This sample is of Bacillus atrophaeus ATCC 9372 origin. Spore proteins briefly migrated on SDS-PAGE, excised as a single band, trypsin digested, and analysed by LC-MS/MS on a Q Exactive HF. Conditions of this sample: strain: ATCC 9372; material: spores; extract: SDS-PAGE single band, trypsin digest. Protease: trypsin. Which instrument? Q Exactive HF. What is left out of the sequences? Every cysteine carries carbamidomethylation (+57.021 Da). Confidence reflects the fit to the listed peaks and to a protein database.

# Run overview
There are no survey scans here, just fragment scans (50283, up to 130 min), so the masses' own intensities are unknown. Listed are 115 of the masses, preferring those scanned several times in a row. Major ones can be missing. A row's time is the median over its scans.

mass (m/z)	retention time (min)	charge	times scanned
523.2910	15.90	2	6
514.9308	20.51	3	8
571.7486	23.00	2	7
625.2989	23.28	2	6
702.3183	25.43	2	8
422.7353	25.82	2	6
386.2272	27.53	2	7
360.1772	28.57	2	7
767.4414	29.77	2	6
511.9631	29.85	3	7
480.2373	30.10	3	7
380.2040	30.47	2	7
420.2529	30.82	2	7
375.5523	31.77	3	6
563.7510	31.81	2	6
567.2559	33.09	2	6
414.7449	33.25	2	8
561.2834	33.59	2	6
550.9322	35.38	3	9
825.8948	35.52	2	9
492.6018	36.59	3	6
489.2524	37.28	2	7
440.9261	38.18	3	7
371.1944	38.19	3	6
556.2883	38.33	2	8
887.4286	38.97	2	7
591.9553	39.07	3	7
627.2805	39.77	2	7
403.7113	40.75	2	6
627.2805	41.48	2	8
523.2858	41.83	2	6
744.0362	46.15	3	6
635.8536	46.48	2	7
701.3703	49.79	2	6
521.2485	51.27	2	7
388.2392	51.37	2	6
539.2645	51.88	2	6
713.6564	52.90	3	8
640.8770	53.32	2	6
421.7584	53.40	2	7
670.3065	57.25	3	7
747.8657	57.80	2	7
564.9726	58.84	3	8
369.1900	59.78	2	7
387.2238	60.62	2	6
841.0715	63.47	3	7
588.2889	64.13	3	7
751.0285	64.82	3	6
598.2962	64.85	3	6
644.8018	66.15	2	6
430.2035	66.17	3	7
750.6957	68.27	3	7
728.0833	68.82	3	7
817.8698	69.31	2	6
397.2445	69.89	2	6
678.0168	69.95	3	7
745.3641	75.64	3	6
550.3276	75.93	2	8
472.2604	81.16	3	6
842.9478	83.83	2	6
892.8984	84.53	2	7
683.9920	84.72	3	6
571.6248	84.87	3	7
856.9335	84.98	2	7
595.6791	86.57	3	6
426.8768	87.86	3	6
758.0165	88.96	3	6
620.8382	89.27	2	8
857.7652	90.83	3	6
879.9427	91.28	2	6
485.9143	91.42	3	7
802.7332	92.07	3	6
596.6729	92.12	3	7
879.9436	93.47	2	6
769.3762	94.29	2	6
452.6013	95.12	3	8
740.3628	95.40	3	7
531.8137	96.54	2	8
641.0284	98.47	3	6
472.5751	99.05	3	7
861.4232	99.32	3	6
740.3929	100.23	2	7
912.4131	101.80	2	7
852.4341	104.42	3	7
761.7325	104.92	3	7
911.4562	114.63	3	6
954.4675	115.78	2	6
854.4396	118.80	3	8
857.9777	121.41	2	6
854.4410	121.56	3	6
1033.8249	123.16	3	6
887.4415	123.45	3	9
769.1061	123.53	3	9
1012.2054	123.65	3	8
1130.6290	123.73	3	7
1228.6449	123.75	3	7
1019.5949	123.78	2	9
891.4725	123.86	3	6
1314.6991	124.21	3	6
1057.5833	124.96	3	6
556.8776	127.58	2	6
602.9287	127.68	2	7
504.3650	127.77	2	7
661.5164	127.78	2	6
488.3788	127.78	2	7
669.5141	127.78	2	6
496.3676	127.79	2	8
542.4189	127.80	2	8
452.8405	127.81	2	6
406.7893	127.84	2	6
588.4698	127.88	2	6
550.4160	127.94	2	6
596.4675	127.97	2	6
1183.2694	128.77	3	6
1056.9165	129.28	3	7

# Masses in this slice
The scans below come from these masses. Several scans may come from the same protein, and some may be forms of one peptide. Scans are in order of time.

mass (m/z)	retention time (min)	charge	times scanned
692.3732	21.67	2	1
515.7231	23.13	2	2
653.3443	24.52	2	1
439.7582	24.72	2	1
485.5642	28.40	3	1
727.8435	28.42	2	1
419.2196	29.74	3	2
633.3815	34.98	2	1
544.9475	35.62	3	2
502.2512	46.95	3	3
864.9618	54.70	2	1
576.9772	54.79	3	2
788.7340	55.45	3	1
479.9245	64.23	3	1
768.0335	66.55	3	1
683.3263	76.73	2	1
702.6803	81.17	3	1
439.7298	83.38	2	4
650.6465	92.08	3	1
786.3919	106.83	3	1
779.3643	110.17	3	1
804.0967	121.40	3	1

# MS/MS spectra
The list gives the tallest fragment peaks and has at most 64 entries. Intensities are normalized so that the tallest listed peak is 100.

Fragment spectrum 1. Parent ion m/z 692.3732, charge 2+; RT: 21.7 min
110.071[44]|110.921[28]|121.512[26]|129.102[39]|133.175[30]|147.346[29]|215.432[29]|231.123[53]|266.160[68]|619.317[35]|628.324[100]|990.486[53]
Top hit: KHKDQIAEWTK
ID confidence: 90%
Source protein: Glycine betaine ABC transporter glycine betaine-binding lipoprotein (BATR1942_20145, A0ABM5M467)
Assignments: imm. H = 110.071; y1-H2O = 129.102; b2 = 266.160; b10++ = 619.317; y10++ = 628.324; y8 = 990.486

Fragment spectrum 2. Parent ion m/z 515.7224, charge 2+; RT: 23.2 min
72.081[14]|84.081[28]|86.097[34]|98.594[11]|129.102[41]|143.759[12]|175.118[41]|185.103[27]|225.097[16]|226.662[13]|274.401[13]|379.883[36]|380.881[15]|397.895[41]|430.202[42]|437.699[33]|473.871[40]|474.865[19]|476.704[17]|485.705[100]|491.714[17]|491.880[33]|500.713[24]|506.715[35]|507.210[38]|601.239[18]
Top hit: no confident match

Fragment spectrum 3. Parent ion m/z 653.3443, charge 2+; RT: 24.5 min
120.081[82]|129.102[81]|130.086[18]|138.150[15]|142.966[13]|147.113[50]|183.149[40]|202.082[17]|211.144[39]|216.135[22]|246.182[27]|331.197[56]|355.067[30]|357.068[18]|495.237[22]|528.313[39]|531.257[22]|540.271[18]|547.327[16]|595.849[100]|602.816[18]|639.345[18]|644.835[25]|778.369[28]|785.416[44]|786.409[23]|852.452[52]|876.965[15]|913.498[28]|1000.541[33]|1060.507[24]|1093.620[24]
Top hit: TGFSKEQPNAVK
ID confidence: 99%
Source protein: Glycine betaine ABC transporter glycine betaine-binding lipoprotein (BATR1942_20145, A0ABM5M467)
Assignments: imm. F = 120.081; y1-H2O = 129.102; y1-NH3 = 130.086; y1 = 147.113; int(SK) = 216.135; y2 = 246.182; b9++ = 495.237; y5 = 528.313; y11++ = 602.816; y6-NH3 = 639.345; precursor-NH3++ = 644.835; b7 = 778.369; y7 = 785.416; y8 = 913.498; y9 = 1000.541; b10 = 1060.507

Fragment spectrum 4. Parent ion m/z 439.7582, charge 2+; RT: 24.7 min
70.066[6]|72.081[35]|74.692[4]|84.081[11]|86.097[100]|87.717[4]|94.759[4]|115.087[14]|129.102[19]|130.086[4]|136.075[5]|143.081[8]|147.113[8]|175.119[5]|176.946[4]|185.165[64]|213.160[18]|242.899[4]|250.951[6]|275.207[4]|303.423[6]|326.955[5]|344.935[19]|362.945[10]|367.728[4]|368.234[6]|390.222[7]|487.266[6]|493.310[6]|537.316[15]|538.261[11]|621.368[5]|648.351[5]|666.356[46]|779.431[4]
Top hit: VIESFRK
ID confidence: 99%
Source protein: Aryl-phospho-beta-d-glucosidase (BATR1942_20385, A0ABM5M498)
Assignments: imm. V = 72.081; imm. K-NH3 = 84.081; imm. L/I = 86.097; y1-H2O = 129.102; y1-NH3 = 130.086; y1 = 147.113; a2 = 185.165; b2 = 213.160; y6++ = 390.222; y4 = 537.316; y5-H2O = 648.351; y5 = 666.356; y6 = 779.431

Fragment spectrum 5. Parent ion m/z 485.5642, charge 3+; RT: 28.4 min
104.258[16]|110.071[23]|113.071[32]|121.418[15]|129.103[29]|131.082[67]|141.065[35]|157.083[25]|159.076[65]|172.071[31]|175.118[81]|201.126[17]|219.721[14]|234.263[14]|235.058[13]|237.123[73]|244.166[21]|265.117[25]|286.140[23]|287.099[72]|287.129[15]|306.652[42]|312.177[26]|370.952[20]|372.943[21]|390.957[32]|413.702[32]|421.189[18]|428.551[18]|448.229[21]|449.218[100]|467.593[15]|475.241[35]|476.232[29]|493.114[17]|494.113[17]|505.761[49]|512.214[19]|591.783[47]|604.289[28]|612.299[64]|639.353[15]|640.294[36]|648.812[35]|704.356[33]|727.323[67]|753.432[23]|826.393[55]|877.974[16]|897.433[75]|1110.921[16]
Top hit: GTNGDIAVDHYHR
ID confidence: 99%
Source protein: Aryl-phospho-beta-d-glucosidase (BATR1942_20385, A0ABM5M498)
Assignments: imm. H = 110.071; a2 = 131.082; b2-H2O = 141.065; b2 = 159.076; int(NG) = 172.071; y1 = 175.118; int(GDI) = 286.140; int(NGD) = 287.099; y4++ = 306.652; y2 = 312.177; y6++ = 413.702; y7++ = 449.218; y3 = 475.241; y8++ = 505.761; y10++ = 591.783; y4 = 612.299; y11-NH3++ = 640.294; y11++ = 648.812; y5 = 727.323; y6 = 826.393; y7 = 897.433

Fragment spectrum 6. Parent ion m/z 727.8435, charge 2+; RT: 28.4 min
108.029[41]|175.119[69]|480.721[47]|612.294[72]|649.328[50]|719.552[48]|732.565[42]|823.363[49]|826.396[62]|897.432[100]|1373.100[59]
Same neutral mass as scan 5, in a different charge state and at about the same time. The peaks in common include scan 5's y1, y4, y6 and y7.
Top hit: GTNGDIAVDHYHR
ID confidence: 90%
Source protein: Aryl-phospho-beta-d-glucosidase (BATR1942_20385, A0ABM5M498)
Assignments: y1 = 175.119; y4 = 612.294; y6 = 826.396; y7 = 897.432

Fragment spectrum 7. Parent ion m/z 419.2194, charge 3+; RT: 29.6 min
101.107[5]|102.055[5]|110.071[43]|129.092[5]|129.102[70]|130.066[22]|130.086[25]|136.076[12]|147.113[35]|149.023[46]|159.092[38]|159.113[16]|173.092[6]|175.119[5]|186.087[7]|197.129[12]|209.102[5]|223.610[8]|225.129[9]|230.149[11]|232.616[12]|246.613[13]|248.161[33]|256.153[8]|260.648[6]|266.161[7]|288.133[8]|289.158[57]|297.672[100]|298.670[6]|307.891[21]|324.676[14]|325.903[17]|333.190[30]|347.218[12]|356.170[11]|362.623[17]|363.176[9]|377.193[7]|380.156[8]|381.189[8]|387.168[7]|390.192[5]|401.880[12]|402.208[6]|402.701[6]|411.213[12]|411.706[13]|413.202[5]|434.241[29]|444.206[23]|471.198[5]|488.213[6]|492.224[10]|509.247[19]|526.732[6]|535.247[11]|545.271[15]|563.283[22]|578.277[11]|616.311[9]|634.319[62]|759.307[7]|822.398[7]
Top hit: HKDQIAEWTK
ID confidence: 99%
Source protein: Glycine betaine ABC transporter glycine betaine-binding lipoprotein (BATR1942_20145, A0ABM5M467)
Assignments: imm. K = 101.107; imm. E = 102.055; imm. H = 110.071; y1-H2O = 129.102; y1-NH3 = 130.086; y1 = 147.113; imm. W = 159.092; y2-H2O = 230.149; b4-NH3++ = 246.613; y2 = 248.161; b2 = 266.161; b3-H2O = 363.176; b3 = 381.189; int(AEW) = 387.168; b7-H2O++ = 402.701; b7++ = 411.706; y3 = 434.241; int(AEWT) = 488.213; b4-NH3 = 492.224; b4 = 509.247; y4-H2O = 545.271; y4 = 563.283; y5-H2O = 616.311; y5 = 634.319

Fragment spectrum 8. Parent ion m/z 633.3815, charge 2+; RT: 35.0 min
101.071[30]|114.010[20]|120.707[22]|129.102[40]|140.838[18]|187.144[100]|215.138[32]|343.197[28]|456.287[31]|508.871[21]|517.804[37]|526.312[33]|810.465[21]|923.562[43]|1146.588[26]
Top hit: TIQLIKEHGVK
ID confidence: 90%
Source protein: Ribulose-phosphate 3-epimerase (rpe, A0ABN3Z9S5)
Assignments: imm. Q = 101.071; y1-H2O = 129.102; a2 = 187.144; b2 = 215.138; b3 = 343.197; y9-NH3++ = 517.804; y9++ = 526.312; y8 = 923.562

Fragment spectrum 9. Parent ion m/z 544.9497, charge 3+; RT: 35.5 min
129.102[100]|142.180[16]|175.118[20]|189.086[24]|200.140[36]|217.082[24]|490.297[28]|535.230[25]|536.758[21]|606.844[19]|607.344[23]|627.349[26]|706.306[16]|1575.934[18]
Top hit: KSYGEAEQIHTITR
ID confidence: 60%
Source protein: Glycine betaine ABC transporter glycine betaine-binding lipoprotein (BATR1942_20145, A0ABM5M467), if the peptide is right
Assignments: y1 = 175.118; y4 = 490.297; y5 = 627.349

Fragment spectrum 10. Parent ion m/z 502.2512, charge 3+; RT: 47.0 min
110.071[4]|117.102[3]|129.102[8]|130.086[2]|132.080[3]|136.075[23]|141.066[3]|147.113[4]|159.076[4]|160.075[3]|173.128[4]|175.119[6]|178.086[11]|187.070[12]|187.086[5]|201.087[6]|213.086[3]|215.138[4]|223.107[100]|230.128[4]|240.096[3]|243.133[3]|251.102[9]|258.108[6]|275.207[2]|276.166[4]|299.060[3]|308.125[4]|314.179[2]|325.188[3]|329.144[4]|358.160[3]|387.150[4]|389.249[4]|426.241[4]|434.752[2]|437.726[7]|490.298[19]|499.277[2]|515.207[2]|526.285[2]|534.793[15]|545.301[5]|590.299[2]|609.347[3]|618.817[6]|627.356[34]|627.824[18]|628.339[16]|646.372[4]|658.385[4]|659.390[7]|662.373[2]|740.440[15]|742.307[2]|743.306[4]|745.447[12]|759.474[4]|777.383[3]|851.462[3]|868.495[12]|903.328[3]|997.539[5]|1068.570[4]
Top hit: SYGEAEQIHTITR
ID confidence: 99%
Source protein: Glycine betaine ABC transporter glycine betaine-binding lipoprotein (BATR1942_20145, A0ABM5M467)
Assignments: imm. H = 110.071; imm. Y = 136.075; int(GE-CO) = 159.076; y1 = 175.119; int(GE) = 187.070; int(EA) = 201.087; int(TI) = 215.138; a2 = 223.107; int(EQ-H2O) = 240.096; b2 = 251.102; int(EQ) = 258.108; y2 = 276.166; b3 = 308.125; y5++ = 314.179; int(AEQ) = 329.144; int(GEAE) = 387.150; y3 = 389.249; y7-NH3++ = 426.241; y7++ = 434.752; y4 = 490.298; y8++ = 499.277; y9++ = 534.793; y5-H2O = 609.347; y11-H2O++ = 618.817; y5 = 627.356; y11++ = 627.824; y6 = 740.440; y7-NH3 = 851.462; y7 = 868.495; y8 = 997.539; y9 = 1068.570

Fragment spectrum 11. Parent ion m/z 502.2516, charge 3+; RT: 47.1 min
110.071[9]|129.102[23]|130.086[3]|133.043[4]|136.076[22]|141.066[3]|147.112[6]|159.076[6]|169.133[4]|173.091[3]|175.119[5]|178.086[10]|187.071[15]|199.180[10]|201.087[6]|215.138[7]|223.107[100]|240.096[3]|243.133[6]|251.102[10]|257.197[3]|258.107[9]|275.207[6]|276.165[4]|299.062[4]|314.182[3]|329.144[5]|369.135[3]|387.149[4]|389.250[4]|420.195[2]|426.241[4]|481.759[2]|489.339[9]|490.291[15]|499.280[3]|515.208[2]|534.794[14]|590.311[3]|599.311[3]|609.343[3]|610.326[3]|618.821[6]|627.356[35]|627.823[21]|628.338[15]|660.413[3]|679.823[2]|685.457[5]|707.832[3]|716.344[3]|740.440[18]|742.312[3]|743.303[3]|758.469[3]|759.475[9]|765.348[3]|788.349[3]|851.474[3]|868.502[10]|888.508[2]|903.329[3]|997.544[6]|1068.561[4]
The same precursor as scan 10 and at about the same time. The peaks in common include that scan's y5++, y6, y7, y8, y8++, y9, y9++ and y11++.
Top hit: SYGEAEQIHTITR
ID confidence: 99%
Source protein: Glycine betaine ABC transporter glycine betaine-binding lipoprotein (BATR1942_20145, A0ABM5M467)
Assignments: imm. H = 110.071; imm. Y = 136.076; int(GE-CO) = 159.076; int(EA-CO) = 173.091; y1 = 175.119; int(GE) = 187.071; int(EA) = 201.087; int(TI) = 215.138; a2 = 223.107; int(EQ-H2O) = 240.096; b2 = 251.102; int(EQ) = 258.107; y2 = 276.165; y5++ = 314.182; int(AEQ) = 329.144; int(GEAE) = 387.149; y3 = 389.250; y7-NH3++ = 426.241; y4 = 490.291; y8++ = 499.280; y9++ = 534.794; y10-H2O++ = 590.311; y10++ = 599.311; y5-H2O = 609.343; y5-NH3 = 610.326; y11-H2O++ = 618.821; y5 = 627.356; y11++ = 627.823; y6 = 740.440; y7-NH3 = 851.474; y7 = 868.502; y8 = 997.544; y9 = 1068.561

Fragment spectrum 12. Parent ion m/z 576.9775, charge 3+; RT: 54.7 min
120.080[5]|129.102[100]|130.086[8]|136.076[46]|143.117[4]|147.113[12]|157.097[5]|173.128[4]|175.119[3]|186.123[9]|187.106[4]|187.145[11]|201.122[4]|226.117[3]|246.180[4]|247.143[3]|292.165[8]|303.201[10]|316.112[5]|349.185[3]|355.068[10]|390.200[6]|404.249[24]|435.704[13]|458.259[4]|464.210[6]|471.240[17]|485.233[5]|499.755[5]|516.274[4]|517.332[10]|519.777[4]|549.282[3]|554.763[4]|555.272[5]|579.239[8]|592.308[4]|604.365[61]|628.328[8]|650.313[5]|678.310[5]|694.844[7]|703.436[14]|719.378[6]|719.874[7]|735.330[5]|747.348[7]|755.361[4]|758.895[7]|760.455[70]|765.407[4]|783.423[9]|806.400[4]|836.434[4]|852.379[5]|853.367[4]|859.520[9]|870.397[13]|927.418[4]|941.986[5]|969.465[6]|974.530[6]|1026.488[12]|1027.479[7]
Top hit: YKGKYDDVGVSITGVK
ID confidence: 99%
Source protein: Glycine betaine ABC transporter glycine betaine-binding lipoprotein (BATR1942_20145, A0ABM5M467)
Assignments: y1-H2O = 129.102; y1-NH3 = 130.086; imm. Y = 136.076; y1 = 147.113; int(VG) = 157.097; int(SI-CO) = 173.128; int(KG) = 186.123; int(VS) = 187.106; int(SI) = 201.122; y2 = 246.180; b2 = 292.165; y3 = 303.201; b3 = 349.185; y4 = 404.249; b7++ = 435.704; int(GKYD) = 464.210; b8++ = 485.233; y5 = 517.332; b10-NH3++ = 554.763; y6 = 604.365; y7 = 703.436; y14++ = 719.378; y14++ isotope = 719.874; b6 = 755.361; y8 = 760.455; y15++ = 783.423; b7-H2O = 852.379; b7-NH3 = 853.367; y9 = 859.520; b7 = 870.397; b8 = 969.465; b9 = 1026.488

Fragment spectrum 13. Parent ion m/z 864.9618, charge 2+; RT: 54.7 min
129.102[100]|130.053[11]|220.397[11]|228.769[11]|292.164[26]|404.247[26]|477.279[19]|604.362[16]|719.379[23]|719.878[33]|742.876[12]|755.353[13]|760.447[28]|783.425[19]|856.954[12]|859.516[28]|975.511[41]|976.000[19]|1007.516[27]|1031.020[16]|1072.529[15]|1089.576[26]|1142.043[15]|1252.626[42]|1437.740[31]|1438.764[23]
Same neutral mass as scan 12, in a different charge state and at about the same time. The peaks in common include scan 12's b2, y4, y6, y8, y9, y14++ and y15++.
Top hit: YKGKYDDVGVSITGVK
ID confidence: 99%
Source protein: Glycine betaine ABC transporter glycine betaine-binding lipoprotein (BATR1942_20145, A0ABM5M467)
Assignments: y1-H2O = 129.102; b2 = 292.164; y4 = 404.247; b4 = 477.279; y6 = 604.362; y14++ = 719.379; y14++ isotope = 719.878; y8 = 760.447; y15++ = 783.425; y9 = 859.516; y11-NH3 = 1072.529; y11 = 1089.576; y12 = 1252.626; y14 = 1437.740

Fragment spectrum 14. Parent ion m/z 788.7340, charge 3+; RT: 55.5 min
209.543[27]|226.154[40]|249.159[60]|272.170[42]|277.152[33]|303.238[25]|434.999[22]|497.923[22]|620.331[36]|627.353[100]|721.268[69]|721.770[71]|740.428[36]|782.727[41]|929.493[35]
Top hit: YLDDPKKSYGEAEQIHTITR
ID confidence: 60%
Source protein: Glycine betaine ABC transporter glycine betaine-binding lipoprotein (BATR1942_20145, A0ABM5M467), if the peptide is right
Assignments: int(PK) = 226.154; a2 = 249.159; b2 = 277.152; y5 = 627.353; y6 = 740.428; precursor-H2O+++ = 782.727; y16++ = 929.493

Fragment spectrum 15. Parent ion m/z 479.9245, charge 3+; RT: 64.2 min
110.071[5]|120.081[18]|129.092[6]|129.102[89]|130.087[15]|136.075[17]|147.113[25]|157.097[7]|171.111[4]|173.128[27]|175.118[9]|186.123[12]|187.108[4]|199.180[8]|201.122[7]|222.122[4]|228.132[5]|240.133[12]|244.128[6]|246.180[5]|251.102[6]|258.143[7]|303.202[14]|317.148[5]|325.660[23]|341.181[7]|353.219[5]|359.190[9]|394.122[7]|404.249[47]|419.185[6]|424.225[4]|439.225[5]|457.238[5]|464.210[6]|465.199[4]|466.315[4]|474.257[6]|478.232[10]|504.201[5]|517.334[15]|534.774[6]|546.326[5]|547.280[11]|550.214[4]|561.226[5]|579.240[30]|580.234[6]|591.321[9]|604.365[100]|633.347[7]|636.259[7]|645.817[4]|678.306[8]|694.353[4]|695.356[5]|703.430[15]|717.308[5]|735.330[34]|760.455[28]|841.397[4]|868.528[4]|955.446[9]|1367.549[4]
Compared with scan 13, the neutral mass is about 291.16 Da lighter. Recurring here: scan 13's y4, y6 and y8. Moved by the same mass: scan 13's b4 to 186.123 (b2 here).
Top hit: GKYDDVGVSITGVK
ID confidence: 99%
Source protein: Glycine betaine ABC transporter glycine betaine-binding lipoprotein (BATR1942_20145, A0ABM5M467)
Assignments: y1-H2O = 129.102; y1-NH3 = 130.087; imm. Y = 136.075; y1 = 147.113; int(VG) = 157.097; int(SI-CO) = 173.128; b2 = 186.123; int(VS) = 187.108; int(SI) = 201.122; int(TGV-H2O) = 240.133; int(GVS) = 244.128; y2 = 246.180; int(TGV) = 258.143; y3 = 303.202; int(SITG) = 359.190; int(YDD) = 394.122; y4 = 404.249; b4 = 464.210; y5 = 517.334; b5-H2O = 561.226; b5 = 579.240; y6 = 604.365; b6 = 678.306; y7 = 703.430; b7 = 735.330; y8 = 760.455

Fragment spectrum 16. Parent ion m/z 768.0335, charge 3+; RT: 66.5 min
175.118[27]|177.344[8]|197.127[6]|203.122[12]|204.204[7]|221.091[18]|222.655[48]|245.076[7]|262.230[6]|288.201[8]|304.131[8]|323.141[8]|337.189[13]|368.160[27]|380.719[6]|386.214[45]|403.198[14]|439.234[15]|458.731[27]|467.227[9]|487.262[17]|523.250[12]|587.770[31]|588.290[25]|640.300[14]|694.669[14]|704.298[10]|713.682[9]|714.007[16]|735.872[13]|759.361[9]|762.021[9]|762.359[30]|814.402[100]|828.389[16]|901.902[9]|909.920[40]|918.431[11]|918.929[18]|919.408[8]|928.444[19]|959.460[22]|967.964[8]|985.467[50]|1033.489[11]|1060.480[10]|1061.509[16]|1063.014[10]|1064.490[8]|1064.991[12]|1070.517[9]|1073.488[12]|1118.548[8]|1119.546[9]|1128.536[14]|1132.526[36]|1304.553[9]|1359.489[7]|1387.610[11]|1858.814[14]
Top hit: YGFVYINRDEENENDLRR
ID confidence: 99%
Source protein: Aryl-phospho-beta-d-glucosidase (BATR1942_20385, A0ABM5M498)
Assignments: y1 = 175.118; b2 = 221.091; y3++ = 222.655; y5++ = 337.189; b3 = 368.160; a4 = 439.234; y7++ = 458.731; b4 = 467.227; y8++ = 523.250; y9++ = 587.770; y16+++ = 694.669; precursor-H2O+++ = 762.021; precursor-NH3+++ = 762.359; y13-NH3++ = 828.389; y14-NH3++ = 909.920; y14++ = 918.431; y14++ isotope = 918.929; y15-NH3++ = 959.460; y15++ = 967.964; b17++ = 1064.490; b17++ isotope = 1064.991; b9 = 1128.536

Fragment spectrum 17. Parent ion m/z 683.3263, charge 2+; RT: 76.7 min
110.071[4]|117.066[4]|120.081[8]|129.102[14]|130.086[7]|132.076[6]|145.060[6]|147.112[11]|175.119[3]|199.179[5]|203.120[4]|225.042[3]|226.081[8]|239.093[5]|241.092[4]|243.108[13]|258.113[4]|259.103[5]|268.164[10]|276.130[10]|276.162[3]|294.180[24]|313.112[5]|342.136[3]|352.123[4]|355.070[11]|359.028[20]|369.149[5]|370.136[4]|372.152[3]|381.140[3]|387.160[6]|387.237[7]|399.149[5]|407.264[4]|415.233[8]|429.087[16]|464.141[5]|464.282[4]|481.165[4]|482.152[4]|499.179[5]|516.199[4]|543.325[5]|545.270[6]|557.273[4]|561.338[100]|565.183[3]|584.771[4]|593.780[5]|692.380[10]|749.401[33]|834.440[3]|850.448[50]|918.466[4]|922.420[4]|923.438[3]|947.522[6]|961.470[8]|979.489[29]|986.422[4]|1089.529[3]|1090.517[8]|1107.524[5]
Top hit: GSNQETGMPGLFK
ID confidence: 99%
Source protein: Aryl-phospho-beta-d-glucosidase (BATR1942_20385, A0ABM5M498)
Assignments: a2 = 117.066; imm. F = 120.081; y1-H2O = 129.102; y1-NH3 = 130.086; b2 = 145.060; y1 = 147.112; b3-H2O = 241.092; int(NQ) = 243.108; b3 = 259.103; int(PGL) = 268.164; y2 = 294.180; b4-H2O = 369.149; b4-NH3 = 370.136; int(NQE) = 372.152; b4 = 387.160; y3 = 407.264; int(PGLF) = 415.233; y4 = 464.282; b5-NH3 = 499.179; b5 = 516.199; y10-H2O++ = 545.270; y5 = 561.338; y6 = 692.380; y7 = 749.401; y8 = 850.448; y9-H2O = 961.470; y9 = 979.489; y10-H2O = 1089.529; y10-NH3 = 1090.517

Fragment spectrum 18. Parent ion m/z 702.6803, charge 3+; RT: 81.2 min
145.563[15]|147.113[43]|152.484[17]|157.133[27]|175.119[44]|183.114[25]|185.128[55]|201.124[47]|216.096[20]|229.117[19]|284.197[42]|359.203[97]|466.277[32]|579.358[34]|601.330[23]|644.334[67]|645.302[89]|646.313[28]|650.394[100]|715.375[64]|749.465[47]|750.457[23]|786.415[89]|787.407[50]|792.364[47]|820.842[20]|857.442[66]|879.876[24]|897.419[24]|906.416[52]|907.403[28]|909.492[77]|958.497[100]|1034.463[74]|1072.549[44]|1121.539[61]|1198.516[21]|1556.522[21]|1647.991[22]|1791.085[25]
Top hit: RMIEDFNQYCVALYKR
ID confidence: 99%
Source protein: Aryl-phospho-beta-d-glucosidase (BATR1942_20385, A0ABM5M498)
Assignments: y1 = 175.119; b3++ = 201.124; y3 = 466.277; y4 = 579.358; b5 = 645.302; y5 = 650.394; y6 = 749.465; b6 = 792.364; b7 = 906.416; y7 = 909.492; b8 = 1034.463; y8 = 1072.549
Probably mixed in: LAVYTAAAGIDPSR (2+), giving b2 = 185.128; b3 = 284.197; y3 = 359.203; y6 = 644.334; y7 = 715.375; y9 = 857.442; y10 = 958.497

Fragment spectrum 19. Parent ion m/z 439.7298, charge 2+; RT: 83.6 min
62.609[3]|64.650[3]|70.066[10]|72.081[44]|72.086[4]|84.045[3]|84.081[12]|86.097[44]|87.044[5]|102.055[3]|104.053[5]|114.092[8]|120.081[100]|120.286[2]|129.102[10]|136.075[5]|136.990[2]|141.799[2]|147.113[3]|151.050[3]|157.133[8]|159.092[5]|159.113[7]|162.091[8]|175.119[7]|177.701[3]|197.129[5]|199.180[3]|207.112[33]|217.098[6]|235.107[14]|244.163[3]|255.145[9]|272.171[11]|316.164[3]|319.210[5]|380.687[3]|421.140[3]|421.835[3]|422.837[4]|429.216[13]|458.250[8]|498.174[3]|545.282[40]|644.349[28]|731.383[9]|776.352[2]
Top hit: FSVSWPR
ID confidence: 99%
Source protein: Aryl-phospho-beta-d-glucosidase (BATR1942_20385, A0ABM5M498)
Assignments: imm. P = 70.066; imm. V = 72.081; imm. F = 120.081; imm. W = 159.092; y1 = 175.119; a2 = 207.112; b2-H2O = 217.098; b2 = 235.107; y2-NH3 = 255.145; y2 = 272.171; b3-H2O = 316.164; y3 = 458.250; y4 = 545.282; y5 = 644.349; y6 = 731.383

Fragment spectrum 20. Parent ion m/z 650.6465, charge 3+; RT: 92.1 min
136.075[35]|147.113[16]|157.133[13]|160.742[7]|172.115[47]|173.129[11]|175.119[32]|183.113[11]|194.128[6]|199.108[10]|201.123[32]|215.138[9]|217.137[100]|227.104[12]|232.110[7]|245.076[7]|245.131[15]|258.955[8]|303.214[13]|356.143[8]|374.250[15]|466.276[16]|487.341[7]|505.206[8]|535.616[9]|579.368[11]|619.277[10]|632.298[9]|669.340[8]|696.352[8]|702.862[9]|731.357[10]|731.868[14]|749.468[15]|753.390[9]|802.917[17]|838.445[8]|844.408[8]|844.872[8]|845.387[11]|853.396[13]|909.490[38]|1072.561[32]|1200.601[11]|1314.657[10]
Against scan 18, the neutral mass is about 156.10 Da lighter. The peaks in common include that scan's y1, y3, y4, y6, y7 and y8.
Top hit: MIEDFNQYCVALYKR
ID confidence: 99%
Source protein: Aryl-phospho-beta-d-glucosidase (BATR1942_20385, A0ABM5M498)
Assignments: imm. Y = 136.075; y1 = 175.119; a2 = 217.137; int(ED) = 245.076; b2 = 245.131; y2 = 303.214; y3 = 466.276; int(DFNQ) = 505.206; y4 = 579.368; y11++ = 731.357; y6 = 749.468; y13-H2O++ = 844.408; y13++ = 853.396; y7 = 909.490; y8 = 1072.561; y9 = 1200.601; y10 = 1314.657

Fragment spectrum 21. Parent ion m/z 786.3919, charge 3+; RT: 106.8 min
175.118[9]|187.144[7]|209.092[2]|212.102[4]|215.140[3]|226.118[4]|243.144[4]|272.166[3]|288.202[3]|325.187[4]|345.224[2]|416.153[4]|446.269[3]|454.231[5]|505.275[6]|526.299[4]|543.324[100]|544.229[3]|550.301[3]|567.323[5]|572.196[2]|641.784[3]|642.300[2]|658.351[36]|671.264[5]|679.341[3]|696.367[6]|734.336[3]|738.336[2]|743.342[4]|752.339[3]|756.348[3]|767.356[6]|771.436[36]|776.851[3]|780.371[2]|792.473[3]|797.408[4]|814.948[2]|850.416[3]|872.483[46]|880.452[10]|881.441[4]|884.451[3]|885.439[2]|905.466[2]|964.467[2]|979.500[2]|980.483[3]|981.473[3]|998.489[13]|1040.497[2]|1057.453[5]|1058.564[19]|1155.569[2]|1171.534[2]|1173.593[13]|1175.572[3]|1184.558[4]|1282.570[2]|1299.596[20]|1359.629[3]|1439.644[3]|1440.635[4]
Top hit: KNPNLETSNWDWTIDPTGLR
ID confidence: 99%
Source protein: Aryl-phospho-beta-d-glucosidase (BATR1942_20385, A0ABM5M498)
Assignments: y1 = 175.118; int(TI-CO) = 187.144; int(NP) = 212.102; int(TI) = 215.140; b2-NH3 = 226.118; b2 = 243.144; y5++ = 272.166; y2 = 288.202; int(PNL) = 325.187; y3 = 345.224; int(NWD) = 416.153; y4 = 446.269; int(PNLE) = 454.231; y5-NH3 = 526.299; y5 = 543.324; b5-NH3 = 550.301; b5 = 567.323; b11-NH3++ = 641.784; y6 = 658.351; b6-NH3 = 679.341; b6 = 696.367; b12-H2O++ = 734.336; b12++ = 743.342; y7 = 771.436; b7 = 797.408; b14++ = 850.416; y8 = 872.483; b8 = 884.451; b9-H2O = 980.483; b9-NH3 = 981.473; b9 = 998.489; y9 = 1058.564; y10-H2O = 1155.569; y10 = 1173.593; b10 = 1184.558; b11-NH3 = 1282.570; b11 = 1299.596

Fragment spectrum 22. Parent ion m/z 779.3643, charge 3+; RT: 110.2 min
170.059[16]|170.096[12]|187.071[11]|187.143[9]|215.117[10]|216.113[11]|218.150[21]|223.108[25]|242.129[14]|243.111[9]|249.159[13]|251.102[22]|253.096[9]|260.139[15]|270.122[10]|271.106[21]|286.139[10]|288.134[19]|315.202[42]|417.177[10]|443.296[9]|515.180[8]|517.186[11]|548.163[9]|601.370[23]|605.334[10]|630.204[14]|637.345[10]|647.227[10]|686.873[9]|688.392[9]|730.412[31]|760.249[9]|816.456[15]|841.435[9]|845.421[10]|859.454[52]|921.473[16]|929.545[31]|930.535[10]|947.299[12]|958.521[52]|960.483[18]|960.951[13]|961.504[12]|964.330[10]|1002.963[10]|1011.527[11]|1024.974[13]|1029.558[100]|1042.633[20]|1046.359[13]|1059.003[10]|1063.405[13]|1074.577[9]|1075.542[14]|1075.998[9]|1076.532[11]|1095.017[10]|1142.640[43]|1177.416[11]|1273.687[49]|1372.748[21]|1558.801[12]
Top hit: WTEDDMGEVMIAVEEGTKPAK
ID confidence: 99%
Source protein: Glycine betaine ABC transporter glycine betaine-binding lipoprotein (BATR1942_20145, A0ABM5M467)
Assignments: int(GE) = 187.071; y2 = 218.150; a2 = 260.139; b2-H2O = 270.122; int(GEV) = 286.139; b2 = 288.134; y3 = 315.202; b3 = 417.177; y4 = 443.296; y6 = 601.370; y12++ = 637.345; b5 = 647.227; y13++ = 686.873; y7 = 730.412; b6-H2O = 760.249; y8-H2O = 841.435; y16++ = 845.421; y8 = 859.454; y9 = 958.521; b8 = 964.330; y19++ = 1024.974; y10 = 1029.558; b9 = 1063.405; y11 = 1142.640; y12 = 1273.687; y13 = 1372.748; y15 = 1558.801

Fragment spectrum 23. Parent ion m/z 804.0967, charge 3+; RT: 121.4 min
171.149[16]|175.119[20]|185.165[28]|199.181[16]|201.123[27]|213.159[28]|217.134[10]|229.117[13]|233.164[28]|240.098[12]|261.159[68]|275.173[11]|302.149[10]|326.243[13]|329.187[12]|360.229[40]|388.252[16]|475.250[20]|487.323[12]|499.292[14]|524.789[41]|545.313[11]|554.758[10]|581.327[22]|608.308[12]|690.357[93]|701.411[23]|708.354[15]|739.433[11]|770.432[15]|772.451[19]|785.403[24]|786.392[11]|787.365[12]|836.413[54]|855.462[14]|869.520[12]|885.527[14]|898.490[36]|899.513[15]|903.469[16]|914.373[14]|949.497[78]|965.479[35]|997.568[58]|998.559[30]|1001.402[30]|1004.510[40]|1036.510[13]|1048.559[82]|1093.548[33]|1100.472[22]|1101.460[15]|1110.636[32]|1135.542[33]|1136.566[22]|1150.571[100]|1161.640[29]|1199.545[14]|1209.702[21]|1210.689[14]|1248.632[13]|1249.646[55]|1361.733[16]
Top hit: HVIEELDLVLLMTVNPGFGGQK at M+1
ID confidence: 90%
Source protein: Ribulose-phosphate 3-epimerase (rpe, A0ABN3Z9S5)
Assignments: y2 = 275.173; int(PGF) = 302.149; int(LVL) = 326.243; b8++ = 475.250; b9++ = 524.789; b10++ = 581.327; b5 = 608.308; y7 = 690.357; y8-NH3 = 787.365; b7 = 836.413; y9 = 903.469; b8 = 949.497; y10 = 1004.510; b9 = 1048.559; y11 = 1135.542; b10 = 1161.640; y12 = 1248.632; y12 isotope = 1249.646; y13 = 1361.733

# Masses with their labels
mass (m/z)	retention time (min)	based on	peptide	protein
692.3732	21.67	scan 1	KHKDQIAEWTK	Glycine betaine ABC transporter glycine betaine-binding lipoprotein (A0ABM5M467)
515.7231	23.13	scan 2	unlabelled	-
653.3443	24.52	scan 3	TGFSKEQPNAVK	Glycine betaine ABC transporter glycine betaine-binding lipoprotein (A0ABM5M467)
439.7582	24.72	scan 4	VIESFRK	Aryl-phospho-beta-d-glucosidase (A0ABM5M498)
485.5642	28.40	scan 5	GTNGDIAVDHYHR	Aryl-phospho-beta-d-glucosidase (A0ABM5M498)
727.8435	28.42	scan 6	GTNGDIAVDHYHR	Aryl-phospho-beta-d-glucosidase (A0ABM5M498)
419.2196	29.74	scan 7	HKDQIAEWTK	Glycine betaine ABC transporter glycine betaine-binding lipoprotein (A0ABM5M467)
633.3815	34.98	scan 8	TIQLIKEHGVK	rpe
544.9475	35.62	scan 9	KSYGEAEQIHTITR (uncertain)	Glycine betaine ABC transporter glycine betaine-binding lipoprotein (A0ABM5M467), if the peptide is right
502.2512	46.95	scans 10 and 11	SYGEAEQIHTITR	Glycine betaine ABC transporter glycine betaine-binding lipoprotein (A0ABM5M467)
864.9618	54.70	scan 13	YKGKYDDVGVSITGVK	Glycine betaine ABC transporter glycine betaine-binding lipoprotein (A0ABM5M467)
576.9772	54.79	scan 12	YKGKYDDVGVSITGVK	Glycine betaine ABC transporter glycine betaine-binding lipoprotein (A0ABM5M467)
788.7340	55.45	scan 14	YLDDPKKSYGEAEQIHTITR (uncertain)	Glycine betaine ABC transporter glycine betaine-binding lipoprotein (A0ABM5M467), if the peptide is right
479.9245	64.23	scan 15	GKYDDVGVSITGVK	Glycine betaine ABC transporter glycine betaine-binding lipoprotein (A0ABM5M467)
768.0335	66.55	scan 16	YGFVYINRDEENENDLRR	Aryl-phospho-beta-d-glucosidase (A0ABM5M498)
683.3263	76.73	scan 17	GSNQETGMPGLFK	Aryl-phospho-beta-d-glucosidase (A0ABM5M498)
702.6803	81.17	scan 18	RMIEDFNQYCVALYKR	Aryl-phospho-beta-d-glucosidase (A0ABM5M498)
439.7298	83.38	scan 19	FSVSWPR	Aryl-phospho-beta-d-glucosidase (A0ABM5M498)
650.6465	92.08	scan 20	MIEDFNQYCVALYKR	Aryl-phospho-beta-d-glucosidase (A0ABM5M498)
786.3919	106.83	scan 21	KNPNLETSNWDWTIDPTGLR	Aryl-phospho-beta-d-glucosidase (A0ABM5M498)
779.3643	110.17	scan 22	WTEDDMGEVMIAVEEGTKPAK	Glycine betaine ABC transporter glycine betaine-binding lipoprotein (A0ABM5M467)
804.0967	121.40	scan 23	HVIEELDLVLLMTVNPGFGGQK at M+1	rpe

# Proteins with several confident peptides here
- Scans 1, 3, 7, 10, 11, 12, 13, 15 and 22: 7 peptides of Glycine betaine ABC transporter glycine betaine-binding lipoprotein (BATR1942_20145, A0ABM5M467). These scans cover residues 113-137, 144-164, 172-182 and 258-273 of its 293 residues. Scans 9 and 14 may belong here too.
- Scans 4, 5, 6, 16, 17, 18, 19, 20 and 21: 8 peptides of Aryl-phospho-beta-d-glucosidase (BATR1942_20385, A0ABM5M498). These scans cover residues 51-63, 81-87, 142-157, 208-214, 326-338, 341-360 and 441-458 of its 478 residues.
- Scans 8 and 23: 2 peptides of Ribulose-phosphate 3-epimerase (rpe, A0ABN3Z9S5). These scans cover residues 99-109 and 125-146 of its 216 residues.